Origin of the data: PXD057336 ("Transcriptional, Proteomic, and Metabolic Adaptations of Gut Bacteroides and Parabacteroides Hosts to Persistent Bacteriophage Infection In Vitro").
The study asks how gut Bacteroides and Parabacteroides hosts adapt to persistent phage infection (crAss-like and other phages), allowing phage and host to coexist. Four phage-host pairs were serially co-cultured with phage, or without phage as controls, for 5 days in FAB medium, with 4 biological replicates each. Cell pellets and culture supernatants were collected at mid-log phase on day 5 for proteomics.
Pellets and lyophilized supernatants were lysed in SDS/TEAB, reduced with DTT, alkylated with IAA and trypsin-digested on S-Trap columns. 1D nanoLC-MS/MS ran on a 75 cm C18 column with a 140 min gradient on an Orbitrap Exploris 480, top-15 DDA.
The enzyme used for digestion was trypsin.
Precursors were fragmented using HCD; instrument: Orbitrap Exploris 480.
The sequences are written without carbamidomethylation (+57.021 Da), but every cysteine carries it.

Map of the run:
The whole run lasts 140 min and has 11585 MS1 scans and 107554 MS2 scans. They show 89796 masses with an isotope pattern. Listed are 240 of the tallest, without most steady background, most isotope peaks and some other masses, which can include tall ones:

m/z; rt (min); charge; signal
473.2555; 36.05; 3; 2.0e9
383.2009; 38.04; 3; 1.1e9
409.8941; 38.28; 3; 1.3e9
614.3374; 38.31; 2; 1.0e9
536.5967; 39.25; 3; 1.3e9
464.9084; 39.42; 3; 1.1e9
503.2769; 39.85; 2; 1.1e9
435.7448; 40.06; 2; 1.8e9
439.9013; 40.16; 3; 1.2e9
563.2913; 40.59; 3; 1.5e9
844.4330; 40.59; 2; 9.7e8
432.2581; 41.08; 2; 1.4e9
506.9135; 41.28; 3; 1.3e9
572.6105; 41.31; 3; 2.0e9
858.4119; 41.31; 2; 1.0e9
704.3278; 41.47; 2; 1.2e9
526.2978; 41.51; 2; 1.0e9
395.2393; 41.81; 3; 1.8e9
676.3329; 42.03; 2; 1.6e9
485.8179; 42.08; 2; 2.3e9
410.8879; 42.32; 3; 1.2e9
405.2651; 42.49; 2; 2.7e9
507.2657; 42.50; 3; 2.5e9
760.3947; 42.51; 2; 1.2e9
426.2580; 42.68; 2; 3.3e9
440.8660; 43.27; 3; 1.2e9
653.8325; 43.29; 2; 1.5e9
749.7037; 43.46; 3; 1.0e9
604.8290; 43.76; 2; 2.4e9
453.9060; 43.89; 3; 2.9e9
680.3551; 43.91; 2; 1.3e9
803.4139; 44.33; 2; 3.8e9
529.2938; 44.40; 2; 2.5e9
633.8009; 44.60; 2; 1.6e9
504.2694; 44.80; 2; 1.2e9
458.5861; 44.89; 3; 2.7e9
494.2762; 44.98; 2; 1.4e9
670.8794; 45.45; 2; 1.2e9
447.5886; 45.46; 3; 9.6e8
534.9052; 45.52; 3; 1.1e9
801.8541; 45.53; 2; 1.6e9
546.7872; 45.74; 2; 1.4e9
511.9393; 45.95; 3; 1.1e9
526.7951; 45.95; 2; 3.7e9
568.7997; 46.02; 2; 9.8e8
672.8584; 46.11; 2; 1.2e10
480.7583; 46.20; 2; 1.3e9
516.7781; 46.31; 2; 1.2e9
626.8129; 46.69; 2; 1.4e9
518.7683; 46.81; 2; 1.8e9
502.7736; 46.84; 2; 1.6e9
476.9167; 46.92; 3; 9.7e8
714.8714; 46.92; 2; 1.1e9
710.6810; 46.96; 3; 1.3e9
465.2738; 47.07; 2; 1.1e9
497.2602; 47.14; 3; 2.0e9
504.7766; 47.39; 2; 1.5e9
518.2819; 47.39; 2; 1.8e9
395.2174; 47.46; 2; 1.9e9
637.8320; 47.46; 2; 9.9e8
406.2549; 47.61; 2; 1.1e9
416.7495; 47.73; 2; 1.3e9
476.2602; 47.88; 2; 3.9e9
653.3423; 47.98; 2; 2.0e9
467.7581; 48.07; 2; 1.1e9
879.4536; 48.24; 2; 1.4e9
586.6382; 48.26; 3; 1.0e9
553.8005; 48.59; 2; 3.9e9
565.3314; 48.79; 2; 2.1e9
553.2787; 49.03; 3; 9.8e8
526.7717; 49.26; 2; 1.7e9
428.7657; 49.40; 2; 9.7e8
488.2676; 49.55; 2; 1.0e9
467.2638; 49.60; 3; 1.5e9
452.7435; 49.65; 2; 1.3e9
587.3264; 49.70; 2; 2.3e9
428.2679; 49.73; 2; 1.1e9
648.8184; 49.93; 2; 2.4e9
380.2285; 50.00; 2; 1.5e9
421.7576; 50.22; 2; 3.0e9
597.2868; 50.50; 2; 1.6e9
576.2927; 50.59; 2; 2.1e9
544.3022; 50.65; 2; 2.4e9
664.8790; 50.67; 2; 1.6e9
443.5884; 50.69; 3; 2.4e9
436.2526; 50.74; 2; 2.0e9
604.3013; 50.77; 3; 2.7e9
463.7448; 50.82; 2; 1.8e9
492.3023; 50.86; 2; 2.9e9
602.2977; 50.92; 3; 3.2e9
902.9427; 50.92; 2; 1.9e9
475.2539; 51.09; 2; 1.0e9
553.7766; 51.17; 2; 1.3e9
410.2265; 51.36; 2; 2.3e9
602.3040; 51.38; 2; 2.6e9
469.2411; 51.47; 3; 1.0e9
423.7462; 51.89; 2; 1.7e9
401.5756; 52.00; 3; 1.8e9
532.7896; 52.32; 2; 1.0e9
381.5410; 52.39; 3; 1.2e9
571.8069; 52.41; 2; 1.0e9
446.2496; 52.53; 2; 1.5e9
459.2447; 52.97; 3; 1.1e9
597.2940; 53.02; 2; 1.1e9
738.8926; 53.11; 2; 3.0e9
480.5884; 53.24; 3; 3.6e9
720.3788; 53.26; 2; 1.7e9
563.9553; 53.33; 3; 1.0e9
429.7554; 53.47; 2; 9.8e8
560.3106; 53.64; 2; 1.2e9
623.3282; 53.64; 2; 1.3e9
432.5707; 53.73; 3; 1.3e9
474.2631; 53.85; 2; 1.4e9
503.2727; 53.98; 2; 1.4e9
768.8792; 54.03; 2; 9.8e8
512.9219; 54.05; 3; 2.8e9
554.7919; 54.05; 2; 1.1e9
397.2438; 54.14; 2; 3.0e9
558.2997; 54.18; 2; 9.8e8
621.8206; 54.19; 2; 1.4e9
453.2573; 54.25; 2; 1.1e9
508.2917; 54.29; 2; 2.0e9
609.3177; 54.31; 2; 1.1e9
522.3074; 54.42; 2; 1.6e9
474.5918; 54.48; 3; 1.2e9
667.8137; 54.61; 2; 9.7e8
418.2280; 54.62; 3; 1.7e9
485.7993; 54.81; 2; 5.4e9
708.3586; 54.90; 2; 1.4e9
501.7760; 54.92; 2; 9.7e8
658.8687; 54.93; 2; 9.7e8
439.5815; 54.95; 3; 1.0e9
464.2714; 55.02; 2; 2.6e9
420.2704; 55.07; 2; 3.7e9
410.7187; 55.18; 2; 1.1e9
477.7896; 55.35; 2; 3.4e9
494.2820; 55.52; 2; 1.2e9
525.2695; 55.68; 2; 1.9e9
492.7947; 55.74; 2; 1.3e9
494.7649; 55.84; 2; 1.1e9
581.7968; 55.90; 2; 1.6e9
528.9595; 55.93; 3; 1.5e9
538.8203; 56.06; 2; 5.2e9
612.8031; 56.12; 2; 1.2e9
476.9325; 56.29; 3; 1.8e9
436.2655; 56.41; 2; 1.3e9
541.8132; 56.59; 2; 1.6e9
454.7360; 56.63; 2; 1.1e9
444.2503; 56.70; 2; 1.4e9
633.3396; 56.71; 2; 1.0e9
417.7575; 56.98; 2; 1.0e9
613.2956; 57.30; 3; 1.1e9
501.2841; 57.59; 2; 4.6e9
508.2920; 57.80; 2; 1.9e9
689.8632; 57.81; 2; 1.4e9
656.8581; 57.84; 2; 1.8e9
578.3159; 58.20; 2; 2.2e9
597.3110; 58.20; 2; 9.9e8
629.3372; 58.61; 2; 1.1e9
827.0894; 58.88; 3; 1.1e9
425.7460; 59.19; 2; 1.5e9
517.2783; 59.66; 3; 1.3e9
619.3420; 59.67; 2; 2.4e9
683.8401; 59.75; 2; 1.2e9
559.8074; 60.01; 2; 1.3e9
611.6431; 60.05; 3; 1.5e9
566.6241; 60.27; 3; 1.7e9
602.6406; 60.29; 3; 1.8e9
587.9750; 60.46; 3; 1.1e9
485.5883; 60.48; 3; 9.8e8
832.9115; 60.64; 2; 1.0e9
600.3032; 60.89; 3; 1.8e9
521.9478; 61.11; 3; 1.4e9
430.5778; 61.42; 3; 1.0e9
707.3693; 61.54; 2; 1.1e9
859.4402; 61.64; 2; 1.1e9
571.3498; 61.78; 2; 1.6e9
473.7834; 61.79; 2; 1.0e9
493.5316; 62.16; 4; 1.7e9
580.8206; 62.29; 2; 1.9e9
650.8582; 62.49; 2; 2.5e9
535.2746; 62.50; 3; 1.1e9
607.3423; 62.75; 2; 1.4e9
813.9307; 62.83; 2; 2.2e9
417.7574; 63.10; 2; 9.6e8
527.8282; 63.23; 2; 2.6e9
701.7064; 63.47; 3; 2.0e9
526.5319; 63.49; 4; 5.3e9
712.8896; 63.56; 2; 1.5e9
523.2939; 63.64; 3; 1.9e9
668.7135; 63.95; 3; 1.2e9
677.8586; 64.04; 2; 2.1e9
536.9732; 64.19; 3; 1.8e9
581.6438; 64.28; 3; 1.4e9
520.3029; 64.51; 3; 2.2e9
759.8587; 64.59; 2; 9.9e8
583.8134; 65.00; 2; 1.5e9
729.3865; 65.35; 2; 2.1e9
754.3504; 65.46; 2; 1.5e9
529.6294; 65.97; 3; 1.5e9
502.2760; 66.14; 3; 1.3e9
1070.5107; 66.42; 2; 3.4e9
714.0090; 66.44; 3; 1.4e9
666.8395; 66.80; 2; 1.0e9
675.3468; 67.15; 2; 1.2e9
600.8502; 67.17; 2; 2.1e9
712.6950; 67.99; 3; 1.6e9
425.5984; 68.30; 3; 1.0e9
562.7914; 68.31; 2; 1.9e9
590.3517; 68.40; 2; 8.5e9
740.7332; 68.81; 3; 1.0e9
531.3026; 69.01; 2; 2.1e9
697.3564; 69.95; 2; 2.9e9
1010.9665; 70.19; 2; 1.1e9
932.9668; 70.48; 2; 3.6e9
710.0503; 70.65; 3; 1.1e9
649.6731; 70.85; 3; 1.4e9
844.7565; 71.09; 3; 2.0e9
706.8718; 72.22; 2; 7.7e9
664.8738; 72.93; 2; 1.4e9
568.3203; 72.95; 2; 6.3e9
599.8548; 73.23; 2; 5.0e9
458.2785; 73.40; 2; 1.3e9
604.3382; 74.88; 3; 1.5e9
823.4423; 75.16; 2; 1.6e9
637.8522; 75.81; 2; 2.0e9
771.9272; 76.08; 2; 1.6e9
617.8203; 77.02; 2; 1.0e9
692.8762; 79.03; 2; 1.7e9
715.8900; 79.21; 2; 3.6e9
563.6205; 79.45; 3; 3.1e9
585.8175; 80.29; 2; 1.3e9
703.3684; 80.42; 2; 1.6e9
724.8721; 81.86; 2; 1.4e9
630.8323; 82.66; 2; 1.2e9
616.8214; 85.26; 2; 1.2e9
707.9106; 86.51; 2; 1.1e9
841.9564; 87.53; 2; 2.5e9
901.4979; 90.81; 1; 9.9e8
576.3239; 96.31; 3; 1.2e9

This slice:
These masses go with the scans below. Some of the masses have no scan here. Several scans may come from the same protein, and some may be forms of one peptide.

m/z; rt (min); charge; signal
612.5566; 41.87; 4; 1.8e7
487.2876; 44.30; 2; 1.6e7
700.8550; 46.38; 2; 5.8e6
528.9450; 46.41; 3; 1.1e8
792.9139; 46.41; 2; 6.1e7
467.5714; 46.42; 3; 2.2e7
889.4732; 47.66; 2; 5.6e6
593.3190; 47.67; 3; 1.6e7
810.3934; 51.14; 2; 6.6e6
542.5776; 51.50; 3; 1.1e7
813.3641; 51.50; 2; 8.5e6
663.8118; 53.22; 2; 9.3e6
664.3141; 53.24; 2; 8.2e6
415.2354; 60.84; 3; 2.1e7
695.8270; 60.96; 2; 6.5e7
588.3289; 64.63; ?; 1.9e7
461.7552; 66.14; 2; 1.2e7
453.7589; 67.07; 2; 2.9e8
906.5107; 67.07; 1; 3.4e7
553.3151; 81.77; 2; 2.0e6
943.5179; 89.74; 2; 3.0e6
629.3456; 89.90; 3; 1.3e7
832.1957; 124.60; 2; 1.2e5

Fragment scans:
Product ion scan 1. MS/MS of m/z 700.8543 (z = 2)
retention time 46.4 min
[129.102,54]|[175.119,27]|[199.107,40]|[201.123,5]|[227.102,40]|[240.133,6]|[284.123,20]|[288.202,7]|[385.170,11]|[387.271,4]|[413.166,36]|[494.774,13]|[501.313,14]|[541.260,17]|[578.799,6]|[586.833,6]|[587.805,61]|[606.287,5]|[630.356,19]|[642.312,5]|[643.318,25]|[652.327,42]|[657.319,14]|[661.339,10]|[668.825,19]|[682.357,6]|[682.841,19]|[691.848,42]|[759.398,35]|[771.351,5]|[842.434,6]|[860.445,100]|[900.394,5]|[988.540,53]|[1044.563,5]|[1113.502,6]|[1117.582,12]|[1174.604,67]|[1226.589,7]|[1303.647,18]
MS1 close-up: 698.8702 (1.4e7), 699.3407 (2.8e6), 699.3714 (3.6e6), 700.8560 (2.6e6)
Ions assigned:
mz,ion
175.119,y1 +R
288.202,y2 +L
387.271,y3 +V
501.313,y4 +N
630.356,y5 +E
759.398,y6 +E
860.445,y7 +T
988.540,y8 +K
494.774,y8++
1117.582,y9 +E
1174.604,y10 +G
587.805,y10++
1303.647,y11 +E
652.327,y11++
227.102,b2 +PE
284.123,b3 +G
413.166,b4 +E
541.260,b5 +K
642.312,b6 +T
771.351,b7 +E
900.394,b8 +E
1113.502,b10 +NV
1226.589,b11 +L
842.434,y7-H2O
578.799,y10-H2O++
643.318,y11-H2O++
199.107,a2
385.170,a4
691.848,p-H2O++
Match: PEGEKTEENVLR [99%]
Source protein: phosphoglycolate phosphatase (gph, A0A6N2WC27, Bacteroides intestinalis)

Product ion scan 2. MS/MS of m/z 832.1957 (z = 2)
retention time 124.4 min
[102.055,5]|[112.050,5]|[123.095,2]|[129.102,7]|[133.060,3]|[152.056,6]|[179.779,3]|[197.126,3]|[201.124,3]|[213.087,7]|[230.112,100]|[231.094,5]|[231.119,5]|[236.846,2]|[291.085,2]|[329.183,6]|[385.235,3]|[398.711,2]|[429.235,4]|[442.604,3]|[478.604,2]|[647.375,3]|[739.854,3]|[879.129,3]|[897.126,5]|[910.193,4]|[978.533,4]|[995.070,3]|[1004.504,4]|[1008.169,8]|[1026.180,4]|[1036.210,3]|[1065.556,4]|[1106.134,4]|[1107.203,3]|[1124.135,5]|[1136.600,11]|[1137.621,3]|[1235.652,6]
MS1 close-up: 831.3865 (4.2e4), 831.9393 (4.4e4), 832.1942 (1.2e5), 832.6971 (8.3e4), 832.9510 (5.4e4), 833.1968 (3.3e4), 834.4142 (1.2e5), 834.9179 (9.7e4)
Ions assigned: no assignments
Match: no reliable match

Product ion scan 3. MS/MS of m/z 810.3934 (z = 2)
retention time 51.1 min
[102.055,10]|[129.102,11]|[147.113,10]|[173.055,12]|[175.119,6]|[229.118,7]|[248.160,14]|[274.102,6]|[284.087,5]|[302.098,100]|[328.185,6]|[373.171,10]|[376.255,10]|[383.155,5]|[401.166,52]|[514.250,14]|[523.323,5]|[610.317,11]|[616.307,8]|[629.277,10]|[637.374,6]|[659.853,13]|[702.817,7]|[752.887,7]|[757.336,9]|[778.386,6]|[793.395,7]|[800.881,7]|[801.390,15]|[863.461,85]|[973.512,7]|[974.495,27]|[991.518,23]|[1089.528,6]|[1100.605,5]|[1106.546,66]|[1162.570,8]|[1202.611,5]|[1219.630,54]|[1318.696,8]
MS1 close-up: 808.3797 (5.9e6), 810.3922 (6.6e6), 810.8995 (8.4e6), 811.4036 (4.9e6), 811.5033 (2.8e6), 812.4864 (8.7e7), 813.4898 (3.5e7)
Ions assigned:
mz,ion
147.113,y1 +K
248.160,y2 +T
376.255,y3 +K
523.323,y4 +F
863.461,y7 +PEN
991.518,y8 +Q
1106.546,y9 +D
1219.630,y10 +L
610.317,y10++
1318.696,y11 +V
659.853,y11++
752.887,y13++ +GE
173.055,b2 +DG
302.098,b3 +E
401.166,b4 +V
514.250,b5 +L
629.277,b6 +D
757.336,b7 +Q
129.102,y1-H2O
973.512,y8-H2O
974.495,y8-NH3
1089.528,y9-NH3
1202.611,y10-NH3
284.087,b3-H2O
383.155,b4-H2O
274.102,a3
373.171,a4
801.390,p-H2O++
229.118,EV internal
328.185,VLD internal
616.307,PENFK internal
102.055,immonium E
Match: DGEVLDQPENFKTK [90%]
Source protein: Inositol-3-phosphate synthase (DWX27_18600, A0AAQ0LKY9, Bacteroides intestinalis)

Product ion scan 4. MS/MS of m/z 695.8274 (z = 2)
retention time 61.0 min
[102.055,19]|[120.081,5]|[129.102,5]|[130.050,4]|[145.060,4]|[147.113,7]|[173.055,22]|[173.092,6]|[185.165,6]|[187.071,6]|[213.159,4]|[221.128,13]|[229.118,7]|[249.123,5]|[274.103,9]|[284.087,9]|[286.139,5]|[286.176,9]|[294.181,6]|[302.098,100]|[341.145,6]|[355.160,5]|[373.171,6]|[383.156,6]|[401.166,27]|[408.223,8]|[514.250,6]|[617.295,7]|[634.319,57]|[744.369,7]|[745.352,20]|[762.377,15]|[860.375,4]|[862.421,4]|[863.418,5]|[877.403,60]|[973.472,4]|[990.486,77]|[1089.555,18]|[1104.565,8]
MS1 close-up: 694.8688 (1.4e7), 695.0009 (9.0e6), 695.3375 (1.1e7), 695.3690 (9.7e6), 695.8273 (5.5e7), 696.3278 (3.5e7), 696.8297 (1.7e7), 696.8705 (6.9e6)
Relative to scan 3, this peptide measures about 229.13 Da lighter. Recurring here: scan 3's b2, b3, b4, b5 and y1. Shifted by that mass: that scan's y7 to 634.319 (y5 here), y8 to 762.377 (y6 here), y9 to 877.403 (y7 here), y10 to 990.486 (y8 here), y11 to 1089.555 (y9 here).
Ions assigned:
mz,ion
147.113,y1 +K
294.181,y2 +F
408.223,y3 +N
634.319,y5 +PE
762.377,y6 +Q
877.403,y7 +D
990.486,y8 +L
1089.555,y9 +V
173.055,b2 +DG
302.098,b3 +E
401.166,b4 +V
514.250,b5 +L
129.102,y1-H2O
617.295,y5-NH3
744.369,y6-H2O
745.352,y6-NH3
860.375,y7-NH3
284.087,b3-H2O
383.156,b4-H2O
145.060,a2
274.103,a3
373.171,a4
185.165,VL-CO internal
187.071,GE internal
213.159,VL internal
229.118,EV internal
286.139,GEV internal
341.145,DQP internal
355.160,QPE internal
102.055,immonium E
120.081,immonium F
Match: DGEVLDQPENFK [99%]
Source protein: Inositol-3-phosphate synthase (DWX27_18600, A0AAQ0LKY9, Bacteroides intestinalis)

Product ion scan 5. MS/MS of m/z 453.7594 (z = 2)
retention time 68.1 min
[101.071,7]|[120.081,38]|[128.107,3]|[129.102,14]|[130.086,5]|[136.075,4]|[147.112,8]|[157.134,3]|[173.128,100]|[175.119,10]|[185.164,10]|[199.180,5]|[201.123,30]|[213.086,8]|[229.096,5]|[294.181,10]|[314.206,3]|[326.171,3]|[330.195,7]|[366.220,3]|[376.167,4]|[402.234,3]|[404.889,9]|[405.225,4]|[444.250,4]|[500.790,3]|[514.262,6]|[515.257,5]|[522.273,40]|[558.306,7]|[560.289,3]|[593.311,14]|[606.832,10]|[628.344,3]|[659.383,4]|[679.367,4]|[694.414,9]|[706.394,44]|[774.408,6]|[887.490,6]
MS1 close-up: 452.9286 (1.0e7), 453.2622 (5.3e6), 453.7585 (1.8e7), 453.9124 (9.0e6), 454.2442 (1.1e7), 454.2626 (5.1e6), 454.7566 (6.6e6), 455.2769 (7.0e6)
Ions assigned:
mz,ion
147.112,y1 +K
294.181,y2 +F
522.273,y4 +PM
593.311,y5 +A
706.394,y6 +L
201.123,b2 +TV
314.206,b3 +L
129.102,y1-H2O
130.086,y1-NH3
173.128,a2
376.167,PMF internal
120.081,immonium F
Match: TVLAPMFK [99%]
Source protein: Inositol-3-phosphate synthase (DWX27_18600, A0AAQ0LKY9, Bacteroides intestinalis)

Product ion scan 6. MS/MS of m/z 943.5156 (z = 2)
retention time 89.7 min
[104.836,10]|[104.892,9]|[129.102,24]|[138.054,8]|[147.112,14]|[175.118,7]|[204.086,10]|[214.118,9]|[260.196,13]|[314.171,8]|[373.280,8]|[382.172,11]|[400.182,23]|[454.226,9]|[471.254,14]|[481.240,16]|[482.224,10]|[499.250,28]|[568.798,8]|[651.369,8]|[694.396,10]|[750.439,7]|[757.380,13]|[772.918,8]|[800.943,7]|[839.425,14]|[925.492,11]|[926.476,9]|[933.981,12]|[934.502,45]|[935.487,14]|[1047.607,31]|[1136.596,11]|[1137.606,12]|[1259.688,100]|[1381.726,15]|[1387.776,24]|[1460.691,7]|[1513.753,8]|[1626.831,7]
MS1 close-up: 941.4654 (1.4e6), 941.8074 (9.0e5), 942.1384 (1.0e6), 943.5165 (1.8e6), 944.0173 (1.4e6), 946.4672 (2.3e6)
Ions assigned:
mz,ion
147.112,y1 +K
260.196,y2 +L
373.280,y3 +I
651.369,y5 +YD
750.439,y6 +V
1047.607,y9 +PTV
1259.688,y11 +PD
1387.776,y12 +K
694.396,y12++
800.943,y14++ +NV
400.182,b4
499.250,b5 +V
839.425,b8 +KPD
1136.596,b11 +PTV
568.798,b11++
1513.753,b14 +VYD
757.380,b14++
1626.831,b15 +I
129.102,y1-H2O
382.172,b4-H2O
481.240,b5-H2O
482.224,b5-NH3
471.254,a5
934.502,p-H2O++
214.118,VN internal
1137.606,b11 isotope
Match: EGVNVKPDPTVVYDILK [99%]
Source protein: phosphoglycolate phosphatase (gph, A0A6N2WC27, Bacteroides intestinalis)

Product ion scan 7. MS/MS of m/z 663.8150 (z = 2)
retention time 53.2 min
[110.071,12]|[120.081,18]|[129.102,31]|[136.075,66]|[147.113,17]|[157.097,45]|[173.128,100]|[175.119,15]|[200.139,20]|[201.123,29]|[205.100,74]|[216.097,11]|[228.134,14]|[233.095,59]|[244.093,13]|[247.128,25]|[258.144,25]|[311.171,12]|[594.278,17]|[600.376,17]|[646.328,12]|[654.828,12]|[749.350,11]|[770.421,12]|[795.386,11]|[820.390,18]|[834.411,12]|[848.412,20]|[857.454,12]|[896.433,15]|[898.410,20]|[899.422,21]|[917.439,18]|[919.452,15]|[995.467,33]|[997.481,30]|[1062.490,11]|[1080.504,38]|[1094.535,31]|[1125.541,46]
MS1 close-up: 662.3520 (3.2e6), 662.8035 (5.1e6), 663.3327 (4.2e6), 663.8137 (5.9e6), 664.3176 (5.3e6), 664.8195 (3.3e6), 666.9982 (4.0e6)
Ions assigned:
mz,ion
247.128,y2 +LD
594.278,y5 +PSY
995.467,y9
1094.535,y10 +V
233.095,b2 +TM
646.328,b6
917.439,b9 +SPS
1080.504,b10 +Y
899.422,b9-H2O
1062.490,b10-H2O
205.100,a2
136.075,immonium Y
Match: TMVGEKSPSYLD [99%]
Source protein: Inositol-3-phosphate synthase (DWX27_18600, A0AAQ0LKY9, Bacteroides intestinalis)
Probably mixed in: SIGATTLDEYQK, charge 2, m/z 663.33; its peaks: y1 147.113, b2 201.123, b3 258.144, y6 795.386, y7 896.433, y8 997.481, y10 1125.541

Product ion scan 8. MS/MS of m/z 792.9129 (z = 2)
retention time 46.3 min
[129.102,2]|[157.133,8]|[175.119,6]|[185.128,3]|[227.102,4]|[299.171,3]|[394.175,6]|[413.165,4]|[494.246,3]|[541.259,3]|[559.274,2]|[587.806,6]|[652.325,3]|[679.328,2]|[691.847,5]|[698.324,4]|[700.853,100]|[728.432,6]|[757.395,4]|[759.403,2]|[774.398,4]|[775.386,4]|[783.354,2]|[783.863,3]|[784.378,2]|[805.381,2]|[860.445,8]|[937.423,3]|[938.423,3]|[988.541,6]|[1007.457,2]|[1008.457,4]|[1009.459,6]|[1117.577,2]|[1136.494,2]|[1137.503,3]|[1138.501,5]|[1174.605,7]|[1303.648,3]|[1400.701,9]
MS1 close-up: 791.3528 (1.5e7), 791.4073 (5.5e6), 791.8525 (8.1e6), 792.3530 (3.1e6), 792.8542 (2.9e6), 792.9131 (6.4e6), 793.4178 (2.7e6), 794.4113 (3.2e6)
Relative to scan 1, this peptide measures about 184.12 Da heavier. The two peak together, so the shorter may have broken off the longer in the ion source. Shared peaks include that scan's y6, y7, y8, y9, y10, y10++, y11 and y11++.
Ions assigned:
mz,ion
175.119,y1 +R
759.403,y6
860.445,y7 +T
988.541,y8 +K
1117.577,y9 +E
1174.605,y10 +G
587.806,y10++
1303.648,y11 +E
652.325,y11++
1400.701,y12 +P
700.853,y12++
757.395,y13++ +L
185.128,b2 +AL
691.847,y12-H2O++
157.133,a2
227.102,PE internal
413.165,PEGE internal
541.259,PEGEK internal
Match: ALPEGEKTEENVLR [99%]
Source protein: phosphoglycolate phosphatase (gph, A0A6N2WC27, Bacteroides intestinalis)

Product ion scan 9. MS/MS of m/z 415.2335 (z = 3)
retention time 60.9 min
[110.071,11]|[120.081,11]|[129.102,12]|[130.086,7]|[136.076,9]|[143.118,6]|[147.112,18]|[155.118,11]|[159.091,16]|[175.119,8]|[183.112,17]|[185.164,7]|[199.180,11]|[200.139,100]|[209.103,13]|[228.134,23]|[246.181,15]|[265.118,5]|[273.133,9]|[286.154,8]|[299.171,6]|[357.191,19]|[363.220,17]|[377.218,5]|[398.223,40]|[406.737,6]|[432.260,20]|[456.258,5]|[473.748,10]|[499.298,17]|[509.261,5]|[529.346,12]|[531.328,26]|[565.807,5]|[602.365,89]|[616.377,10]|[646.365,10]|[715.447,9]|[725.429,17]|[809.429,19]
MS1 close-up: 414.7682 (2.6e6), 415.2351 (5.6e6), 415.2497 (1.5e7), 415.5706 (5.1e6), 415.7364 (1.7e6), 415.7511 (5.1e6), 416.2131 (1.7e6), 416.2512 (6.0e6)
Ions assigned:
mz,ion
175.119,y1 +R
499.298,y4 +PNI
646.365,y5 +F
809.429,y6 +Y
473.748,y7++ +H
509.261,y8++ +A
565.807,y9++ +I
199.180,a2
110.071,immonium H
120.081,immonium F
136.076,immonium Y
Match: LIAHYFPNIR [90%]
Source protein: phosphoglycolate phosphatase (gph, A0A6N2WC27, Bacteroides intestinalis)

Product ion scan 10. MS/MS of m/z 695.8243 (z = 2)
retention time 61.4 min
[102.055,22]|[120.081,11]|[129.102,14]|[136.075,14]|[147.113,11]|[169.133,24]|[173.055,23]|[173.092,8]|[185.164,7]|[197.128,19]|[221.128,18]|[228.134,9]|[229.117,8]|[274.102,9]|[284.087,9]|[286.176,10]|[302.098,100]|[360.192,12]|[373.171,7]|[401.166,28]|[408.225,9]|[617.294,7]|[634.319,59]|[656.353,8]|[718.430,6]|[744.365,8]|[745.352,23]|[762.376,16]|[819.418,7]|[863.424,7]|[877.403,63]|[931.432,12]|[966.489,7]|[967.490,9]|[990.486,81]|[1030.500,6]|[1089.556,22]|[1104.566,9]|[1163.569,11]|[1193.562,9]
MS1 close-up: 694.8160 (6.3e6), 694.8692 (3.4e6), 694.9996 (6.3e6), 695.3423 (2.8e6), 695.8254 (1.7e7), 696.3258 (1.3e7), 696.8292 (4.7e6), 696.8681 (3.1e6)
The same precursor as scan 4 and at about the same time. The peaks in common include scan 4's b4, y1, y3, y5, y6, y7, y8 and y9.
Ions assigned:
mz,ion
147.113,y1 +K
408.225,y3 +NF
634.319,y5 +PE
762.376,y6 +Q
877.403,y7 +D
990.486,y8 +L
1089.556,y9 +V
173.055,b2 +DG
302.098,b3 +E
401.166,b4 +V
129.102,y1-H2O
617.294,y5-NH3
744.365,y6-H2O
745.352,y6-NH3
284.087,b3-H2O
274.102,a3
373.171,a4
229.117,EV internal
102.055,immonium E
120.081,immonium F
Match: DGEVLDQPENFK [99%]
Source protein: Inositol-3-phosphate synthase (DWX27_18600, A0AAQ0LKY9, Bacteroides intestinalis)

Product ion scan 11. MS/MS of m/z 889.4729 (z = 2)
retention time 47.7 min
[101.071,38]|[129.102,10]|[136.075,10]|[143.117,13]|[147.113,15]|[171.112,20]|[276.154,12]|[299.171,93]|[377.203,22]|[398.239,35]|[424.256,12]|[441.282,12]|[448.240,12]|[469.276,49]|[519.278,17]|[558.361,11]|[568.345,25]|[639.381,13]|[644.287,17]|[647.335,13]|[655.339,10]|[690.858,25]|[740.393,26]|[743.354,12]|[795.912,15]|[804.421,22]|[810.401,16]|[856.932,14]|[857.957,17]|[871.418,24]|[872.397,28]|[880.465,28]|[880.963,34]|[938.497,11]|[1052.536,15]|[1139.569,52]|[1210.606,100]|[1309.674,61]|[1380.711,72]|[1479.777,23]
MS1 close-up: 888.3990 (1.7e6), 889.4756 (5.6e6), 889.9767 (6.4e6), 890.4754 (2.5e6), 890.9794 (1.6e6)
Ions assigned:
mz,ion
147.113,y1 +K
276.154,y2 +E
377.203,y3 +T
448.240,y4 +A
519.278,y5 +A
647.335,y6 +Q
810.401,y7 +Y
938.497,y8 +K
1052.536,y9 +N
1139.569,y10 +S
1210.606,y11 +A
1309.674,y12 +V
655.339,y12++
1380.711,y13 +A
690.858,y13++
1479.777,y14 +V
740.393,y14++
804.421,y15++ +Q
171.112,b2 +GL
299.171,b3 +Q
398.239,b4 +V
469.276,b5 +A
568.345,b6 +V
639.381,b7 +A
129.102,y1-H2O
795.912,y15-NH3++
143.117,a2
441.282,a5
880.465,p-H2O++
880.963,p-NH3++
101.071,immonium Q
136.075,immonium Y
Match: GLQVAVASNKYQAATEK [99%]
Source protein: phosphoglycolate phosphatase (gph, A0A6N2WC27, Bacteroides intestinalis)

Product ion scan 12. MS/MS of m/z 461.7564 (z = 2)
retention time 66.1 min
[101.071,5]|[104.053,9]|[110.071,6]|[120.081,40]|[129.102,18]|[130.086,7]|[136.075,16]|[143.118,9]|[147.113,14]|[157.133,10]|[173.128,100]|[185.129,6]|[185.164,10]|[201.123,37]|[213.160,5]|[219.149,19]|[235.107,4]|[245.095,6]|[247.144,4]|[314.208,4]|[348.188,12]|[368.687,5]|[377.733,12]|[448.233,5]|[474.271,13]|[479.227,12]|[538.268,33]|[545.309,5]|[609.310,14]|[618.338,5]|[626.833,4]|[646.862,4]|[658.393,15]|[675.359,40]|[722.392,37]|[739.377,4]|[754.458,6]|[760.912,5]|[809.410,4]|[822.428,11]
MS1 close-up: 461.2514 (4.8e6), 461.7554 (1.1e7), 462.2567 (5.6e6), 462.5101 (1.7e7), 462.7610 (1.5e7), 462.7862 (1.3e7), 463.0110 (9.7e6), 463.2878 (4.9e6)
Relative to scan 5, this peptide measures about 15.99 Da heavier. Shared peaks include scan 5's b2, b3 and y1. Shifted by that mass: scan 5's y4 to 538.268, y5 to 609.310, y6 to 722.392.
Ions assigned:
mz,ion
147.113,y1 +K
538.268,y4 +PM(ox)F
609.310,y5 +A
722.392,y6 +L
201.123,b2 +TV
314.208,b3 +L
129.102,y1-H2O
130.086,y1-NH3
545.309,y5-CH4SO
658.393,y6-CH4SO
173.128,a2
157.133,LA-CO internal
185.129,LA internal
185.164,VL-CO internal
213.160,VL internal
245.095,PM(ox) internal
104.053,immonium M
120.081,immonium F
Match: TVLAPM(ox)FK [99%]
Source protein: Inositol-3-phosphate synthase (DWX27_18600, A0AAQ0LKY9, Bacteroides intestinalis)
Probably mixed in: VFGGILCR, charge 2, m/z 461.25; its peaks: b2 247.144, y3 448.233, b5 474.271, y5 618.338, y6 675.359, y7 822.428

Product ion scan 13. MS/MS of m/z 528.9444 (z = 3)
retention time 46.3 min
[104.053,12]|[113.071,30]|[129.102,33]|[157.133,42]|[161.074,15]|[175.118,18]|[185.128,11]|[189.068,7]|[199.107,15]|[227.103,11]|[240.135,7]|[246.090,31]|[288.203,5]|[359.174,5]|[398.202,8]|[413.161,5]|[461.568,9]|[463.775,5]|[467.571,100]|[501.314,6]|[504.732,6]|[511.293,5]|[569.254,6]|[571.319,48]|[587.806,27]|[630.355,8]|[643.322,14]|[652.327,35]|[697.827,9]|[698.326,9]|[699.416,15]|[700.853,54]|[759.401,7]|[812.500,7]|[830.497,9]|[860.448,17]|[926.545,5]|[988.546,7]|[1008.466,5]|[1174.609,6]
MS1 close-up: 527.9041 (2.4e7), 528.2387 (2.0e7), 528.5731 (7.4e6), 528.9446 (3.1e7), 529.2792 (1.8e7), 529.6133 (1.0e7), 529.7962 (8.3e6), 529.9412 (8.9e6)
Same neutral mass as scan 8, in a different charge state and at about the same time. Shared peaks include scan 8's y1, y6, y7, y8, y10, y10++, y11++ and y12++.
Ions assigned:
mz,ion
175.118,y1 +R
288.203,y2 +L
501.314,y4 +NV
630.355,y5 +E
759.401,y6 +E
860.448,y7 +T
988.546,y8 +K
1174.609,y10 +GE
587.806,y10++
652.327,y11++ +E
700.853,y12++ +P
467.571,y12+++
185.128,b2 +AL
643.322,y11-H2O++
157.133,a2
Match: ALPEGEKTEENVLR [99%]
Source protein: phosphoglycolate phosphatase (gph, A0A6N2WC27, Bacteroides intestinalis)
Probably mixed in: MNIKPLADR, charge 2, m/z 529.29; its peaks: b2 246.090, b3 359.174, y5 571.319, y6 699.416, y7 812.500, y8 926.545

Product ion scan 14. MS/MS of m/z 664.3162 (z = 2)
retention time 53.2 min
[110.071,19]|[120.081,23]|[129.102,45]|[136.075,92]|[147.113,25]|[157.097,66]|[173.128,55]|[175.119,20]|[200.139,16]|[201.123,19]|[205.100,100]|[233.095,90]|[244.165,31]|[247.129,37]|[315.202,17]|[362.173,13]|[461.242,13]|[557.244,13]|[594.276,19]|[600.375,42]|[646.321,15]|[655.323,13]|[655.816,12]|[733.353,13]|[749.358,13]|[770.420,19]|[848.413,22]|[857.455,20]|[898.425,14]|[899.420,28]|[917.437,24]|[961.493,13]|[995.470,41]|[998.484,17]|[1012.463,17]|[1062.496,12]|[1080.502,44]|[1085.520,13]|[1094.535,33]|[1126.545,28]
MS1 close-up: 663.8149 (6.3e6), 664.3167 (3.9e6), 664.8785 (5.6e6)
Ions assigned:
mz,ion
247.129,y2 +LD
594.276,y5 +PSY
995.470,y9
1094.535,y10 +V
233.095,b2 +TM
646.321,b6
733.353,b7 +S
917.437,b9 +PS
1080.502,b10 +Y
899.420,b9-H2O
1062.496,b10-H2O
205.100,a2
129.102,VG-CO internal
157.097,VG internal
461.242,PSYL internal
136.075,immonium Y
Match: TMVGEKSPSYLD with an M+1 precursor [99%]
Source protein: Inositol-3-phosphate synthase (DWX27_18600, A0AAQ0LKY9, Bacteroides intestinalis)

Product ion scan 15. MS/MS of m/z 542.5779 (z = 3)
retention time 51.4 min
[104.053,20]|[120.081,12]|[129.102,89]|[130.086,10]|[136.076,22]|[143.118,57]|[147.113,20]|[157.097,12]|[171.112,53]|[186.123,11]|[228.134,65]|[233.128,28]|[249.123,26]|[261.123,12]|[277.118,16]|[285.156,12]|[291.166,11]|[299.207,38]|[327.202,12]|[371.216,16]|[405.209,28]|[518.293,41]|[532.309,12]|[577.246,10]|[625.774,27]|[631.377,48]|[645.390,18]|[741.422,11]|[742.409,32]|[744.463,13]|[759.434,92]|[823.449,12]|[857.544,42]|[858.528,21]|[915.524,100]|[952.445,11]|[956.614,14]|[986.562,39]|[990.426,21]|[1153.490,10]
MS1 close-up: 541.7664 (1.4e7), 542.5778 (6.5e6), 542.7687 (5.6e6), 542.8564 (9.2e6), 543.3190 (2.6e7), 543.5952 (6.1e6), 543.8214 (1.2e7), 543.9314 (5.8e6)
Ions assigned:
mz,ion
147.113,y1 +K
990.426,y8
1153.490,y9 +Y
577.246,y9++
625.774,y10++ +P
277.118,b2 +EF
129.102,y1-H2O
130.086,y1-NH3
249.123,a2
120.081,immonium F
136.076,immonium Y
Match: EFVPYYDQHNADK [90%]
Source protein: phosphoglycolate phosphatase (gph, A0A6N2WC27, Bacteroides intestinalis)
Probably mixed in: VAGVQIINSGK, charge 2, m/z 543.32; its peaks: b2 171.112, b3 228.134, y3 291.166, b4 327.202, y4 405.209, y5 518.293, y6 631.377, y7 759.434, y9 915.524, y10 986.562

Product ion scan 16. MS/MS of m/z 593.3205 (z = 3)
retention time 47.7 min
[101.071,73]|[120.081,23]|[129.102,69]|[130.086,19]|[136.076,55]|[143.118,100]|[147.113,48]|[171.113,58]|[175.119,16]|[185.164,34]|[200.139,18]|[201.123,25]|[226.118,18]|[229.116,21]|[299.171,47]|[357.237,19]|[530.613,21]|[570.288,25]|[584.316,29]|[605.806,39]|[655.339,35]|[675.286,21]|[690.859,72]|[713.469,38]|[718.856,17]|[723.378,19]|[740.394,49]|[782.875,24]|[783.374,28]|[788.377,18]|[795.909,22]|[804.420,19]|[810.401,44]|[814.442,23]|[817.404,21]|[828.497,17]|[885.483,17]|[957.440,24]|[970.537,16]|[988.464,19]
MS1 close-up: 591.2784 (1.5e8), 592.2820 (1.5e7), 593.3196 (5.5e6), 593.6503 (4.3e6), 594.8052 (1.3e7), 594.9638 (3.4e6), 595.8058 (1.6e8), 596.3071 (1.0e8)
The same neutral mass as scan 11, at another charge and at about the same time. Recurring here: that scan's b2, b3, y1, y7, y12++, y13++, y14++ and y15++.
Ions assigned:
mz,ion
147.113,y1 +K
810.401,y7
570.288,y10++ +SNK
605.806,y11++ +A
655.339,y12++ +V
690.859,y13++ +A
740.394,y14++ +V
804.420,y15++ +Q
171.113,b2 +GL
299.171,b3 +Q
129.102,y1-H2O
130.086,y1-NH3
795.909,y15-NH3++
143.118,a2
101.071,immonium Q
136.076,immonium Y
Match: GLQVAVASNKYQAATEK [99%]
Source protein: phosphoglycolate phosphatase (gph, A0A6N2WC27, Bacteroides intestinalis)
Probably mixed in: RAENGM(ox)IYDPVTIKR, charge 3, m/z 593.64; its peaks: y1 175.119, b6 675.286, y6 713.469, b7 788.377, y7 828.497

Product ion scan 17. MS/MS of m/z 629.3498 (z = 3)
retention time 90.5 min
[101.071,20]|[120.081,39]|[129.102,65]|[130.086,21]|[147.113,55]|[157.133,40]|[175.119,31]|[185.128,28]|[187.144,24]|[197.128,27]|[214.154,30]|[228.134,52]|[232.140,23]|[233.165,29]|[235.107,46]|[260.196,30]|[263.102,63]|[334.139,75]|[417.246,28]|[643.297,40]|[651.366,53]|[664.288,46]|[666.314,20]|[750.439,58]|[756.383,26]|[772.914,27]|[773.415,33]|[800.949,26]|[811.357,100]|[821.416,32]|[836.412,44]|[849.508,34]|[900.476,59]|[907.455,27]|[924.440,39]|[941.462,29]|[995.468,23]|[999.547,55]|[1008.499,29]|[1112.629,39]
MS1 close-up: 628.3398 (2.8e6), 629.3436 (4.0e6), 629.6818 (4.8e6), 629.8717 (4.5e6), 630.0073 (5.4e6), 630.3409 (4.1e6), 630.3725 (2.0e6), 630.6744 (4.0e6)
The same neutral mass as scan 6, in a different charge state. Recurring here: that scan's y1, y2, y5, y6 and y14++.
Ions assigned:
mz,ion
147.113,y1 +K
260.196,y2 +L
187.144,y3++ +I
651.366,y5 +YD
750.439,y6 +V
849.508,y7 +V
800.949,y14++
129.102,y1-H2O
130.086,y1-NH3
821.416,b8-H2O
Match: EGVNVKPDPTVVYDILK [90%]
Source protein: phosphoglycolate phosphatase (gph, A0A6N2WC27, Bacteroides intestinalis)
Probably mixed in: DFALFTDTDGR, charge 2, m/z 629.29; its peaks: y1 175.119, y2 232.140, b2 263.102, b3 334.139, y6 664.288, y7 811.357, y8 924.440

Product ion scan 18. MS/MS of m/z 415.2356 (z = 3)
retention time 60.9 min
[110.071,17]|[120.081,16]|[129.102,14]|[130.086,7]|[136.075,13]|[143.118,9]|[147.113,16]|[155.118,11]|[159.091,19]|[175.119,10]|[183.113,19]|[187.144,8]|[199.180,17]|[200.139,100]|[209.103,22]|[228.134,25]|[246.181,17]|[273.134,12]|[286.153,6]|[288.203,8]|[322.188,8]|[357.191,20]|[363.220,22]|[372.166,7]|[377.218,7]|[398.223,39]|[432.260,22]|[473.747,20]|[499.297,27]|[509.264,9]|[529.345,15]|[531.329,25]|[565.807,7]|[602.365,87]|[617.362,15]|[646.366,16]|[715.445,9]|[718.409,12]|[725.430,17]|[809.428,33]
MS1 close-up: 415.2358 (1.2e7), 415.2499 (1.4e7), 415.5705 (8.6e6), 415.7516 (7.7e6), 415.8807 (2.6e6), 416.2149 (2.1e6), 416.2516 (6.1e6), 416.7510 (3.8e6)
Same precursor as scan 9 and at about the same time. Recurring here: that scan's y1, y4, y5, y6, y7++, y8++ and y9++.
Ions assigned:
mz,ion
175.119,y1 +R
288.203,y2 +I
499.297,y4 +PN
646.366,y5 +F
809.428,y6 +Y
473.747,y7++ +H
509.264,y8++ +A
565.807,y9++ +I
199.180,a2
322.188,IAH internal
372.166,AHY internal
110.071,immonium H
120.081,immonium F
136.075,immonium Y
Match: LIAHYFPNIR [99%]
Source protein: phosphoglycolate phosphatase (gph, A0A6N2WC27, Bacteroides intestinalis)

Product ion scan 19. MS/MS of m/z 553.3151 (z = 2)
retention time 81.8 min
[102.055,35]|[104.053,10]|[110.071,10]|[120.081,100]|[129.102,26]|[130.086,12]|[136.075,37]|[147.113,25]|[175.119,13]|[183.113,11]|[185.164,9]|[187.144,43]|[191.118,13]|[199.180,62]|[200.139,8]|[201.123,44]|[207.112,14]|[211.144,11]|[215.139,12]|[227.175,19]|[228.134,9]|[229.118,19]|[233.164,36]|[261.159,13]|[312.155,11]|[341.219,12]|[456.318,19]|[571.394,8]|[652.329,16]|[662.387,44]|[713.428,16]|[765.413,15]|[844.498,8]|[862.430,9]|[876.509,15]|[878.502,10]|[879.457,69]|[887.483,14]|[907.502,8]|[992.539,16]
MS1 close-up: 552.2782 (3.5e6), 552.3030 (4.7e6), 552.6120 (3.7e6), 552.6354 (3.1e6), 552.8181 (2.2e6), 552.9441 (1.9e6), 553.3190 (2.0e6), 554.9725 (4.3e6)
Ions assigned:
mz,ion
147.113,y1 +K
652.329,y5
765.413,y6 +I
879.457,y7 +N
992.539,y8 +L
227.175,b2 +LL
341.219,b3 +N
129.102,y1-H2O
130.086,y1-NH3
862.430,y7-NH3
199.180,a2
136.075,immonium Y
Match: LLNINDYLK [98%]
Source protein: TraB/GumN family protein (DW712_19320, A0A414L3N5, Bacteroides intestinalis)

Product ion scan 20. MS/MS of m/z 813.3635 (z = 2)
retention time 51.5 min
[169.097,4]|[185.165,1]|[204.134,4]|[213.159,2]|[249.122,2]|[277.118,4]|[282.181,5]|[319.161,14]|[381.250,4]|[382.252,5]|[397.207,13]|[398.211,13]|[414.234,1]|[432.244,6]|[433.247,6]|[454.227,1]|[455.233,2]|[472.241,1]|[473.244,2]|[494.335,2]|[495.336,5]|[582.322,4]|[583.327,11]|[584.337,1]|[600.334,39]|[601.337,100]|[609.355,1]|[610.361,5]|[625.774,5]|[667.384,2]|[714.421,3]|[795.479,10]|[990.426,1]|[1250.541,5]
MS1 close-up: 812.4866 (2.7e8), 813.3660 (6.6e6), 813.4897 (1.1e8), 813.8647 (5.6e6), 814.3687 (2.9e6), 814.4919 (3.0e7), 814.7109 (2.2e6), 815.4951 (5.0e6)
The same neutral mass as scan 15, at another charge and at about the same time. The peaks in common include that scan's b2, y8 and y10++.
Ions assigned:
mz,ion
990.426,y8
1250.541,y10 +PY
625.774,y10++
277.118,b2 +EF
455.233,b4-H2O
249.122,a2
Match: EFVPYYDQHNADK [90%]
Source protein: phosphoglycolate phosphatase (gph, A0A6N2WC27, Bacteroides intestinalis)

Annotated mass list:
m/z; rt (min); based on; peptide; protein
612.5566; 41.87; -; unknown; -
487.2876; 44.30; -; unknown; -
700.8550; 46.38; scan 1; PEGEKTEENVLR; gph
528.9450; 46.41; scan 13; ALPEGEKTEENVLR; gph
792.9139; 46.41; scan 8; ALPEGEKTEENVLR; gph
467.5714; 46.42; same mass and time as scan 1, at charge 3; PEGEKTEENVLR; gph
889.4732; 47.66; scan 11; GLQVAVASNKYQAATEK; gph
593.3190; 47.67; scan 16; GLQVAVASNKYQAATEK; gph
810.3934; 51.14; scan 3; DGEVLDQPENFKTK; Inositol-3-phosphate synthase (A0AAQ0LKY9)
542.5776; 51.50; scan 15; EFVPYYDQHNADK; gph
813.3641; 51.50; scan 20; EFVPYYDQHNADK; gph
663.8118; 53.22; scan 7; TMVGEKSPSYLD; Inositol-3-phosphate synthase (A0AAQ0LKY9)
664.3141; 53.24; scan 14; TMVGEKSPSYLD with an M+1 precursor; Inositol-3-phosphate synthase (A0AAQ0LKY9)
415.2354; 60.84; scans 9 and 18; LIAHYFPNIR; gph
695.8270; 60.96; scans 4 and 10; DGEVLDQPENFK; Inositol-3-phosphate synthase (A0AAQ0LKY9)
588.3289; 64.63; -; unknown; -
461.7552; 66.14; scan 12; TVLAPM(ox)FK; Inositol-3-phosphate synthase (A0AAQ0LKY9)
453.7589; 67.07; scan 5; TVLAPMFK; Inositol-3-phosphate synthase (A0AAQ0LKY9)
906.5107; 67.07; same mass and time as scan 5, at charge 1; TVLAPMFK; Inositol-3-phosphate synthase (A0AAQ0LKY9)
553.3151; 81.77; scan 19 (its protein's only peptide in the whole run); LLNINDYLK; TraB/GumN family protein (A0A414L3N5) (rests on one peptide)
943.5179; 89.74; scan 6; EGVNVKPDPTVVYDILK; gph
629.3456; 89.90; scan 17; EGVNVKPDPTVVYDILK; gph
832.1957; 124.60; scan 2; unknown; -

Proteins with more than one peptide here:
- Scans 1, 6, 8, 9, 11, 13, 15, 16, 17, 18 and 20: 6 peptides of phosphoglycolate phosphatase (gph, A0A6N2WC27, Bacteroides intestinalis). These scans cover residues 56-69, 73-85, 103-129 and 138-154 of its 217 residues.
- Scans 3, 4, 5, 7, 10, 12 and 14: 4 peptides of Inositol-3-phosphate synthase (DWX27_18600, A0AAQ0LKY9, Bacteroides intestinalis). These scans cover residues 251-258, 277-290 and 418-429 of its 429 residues.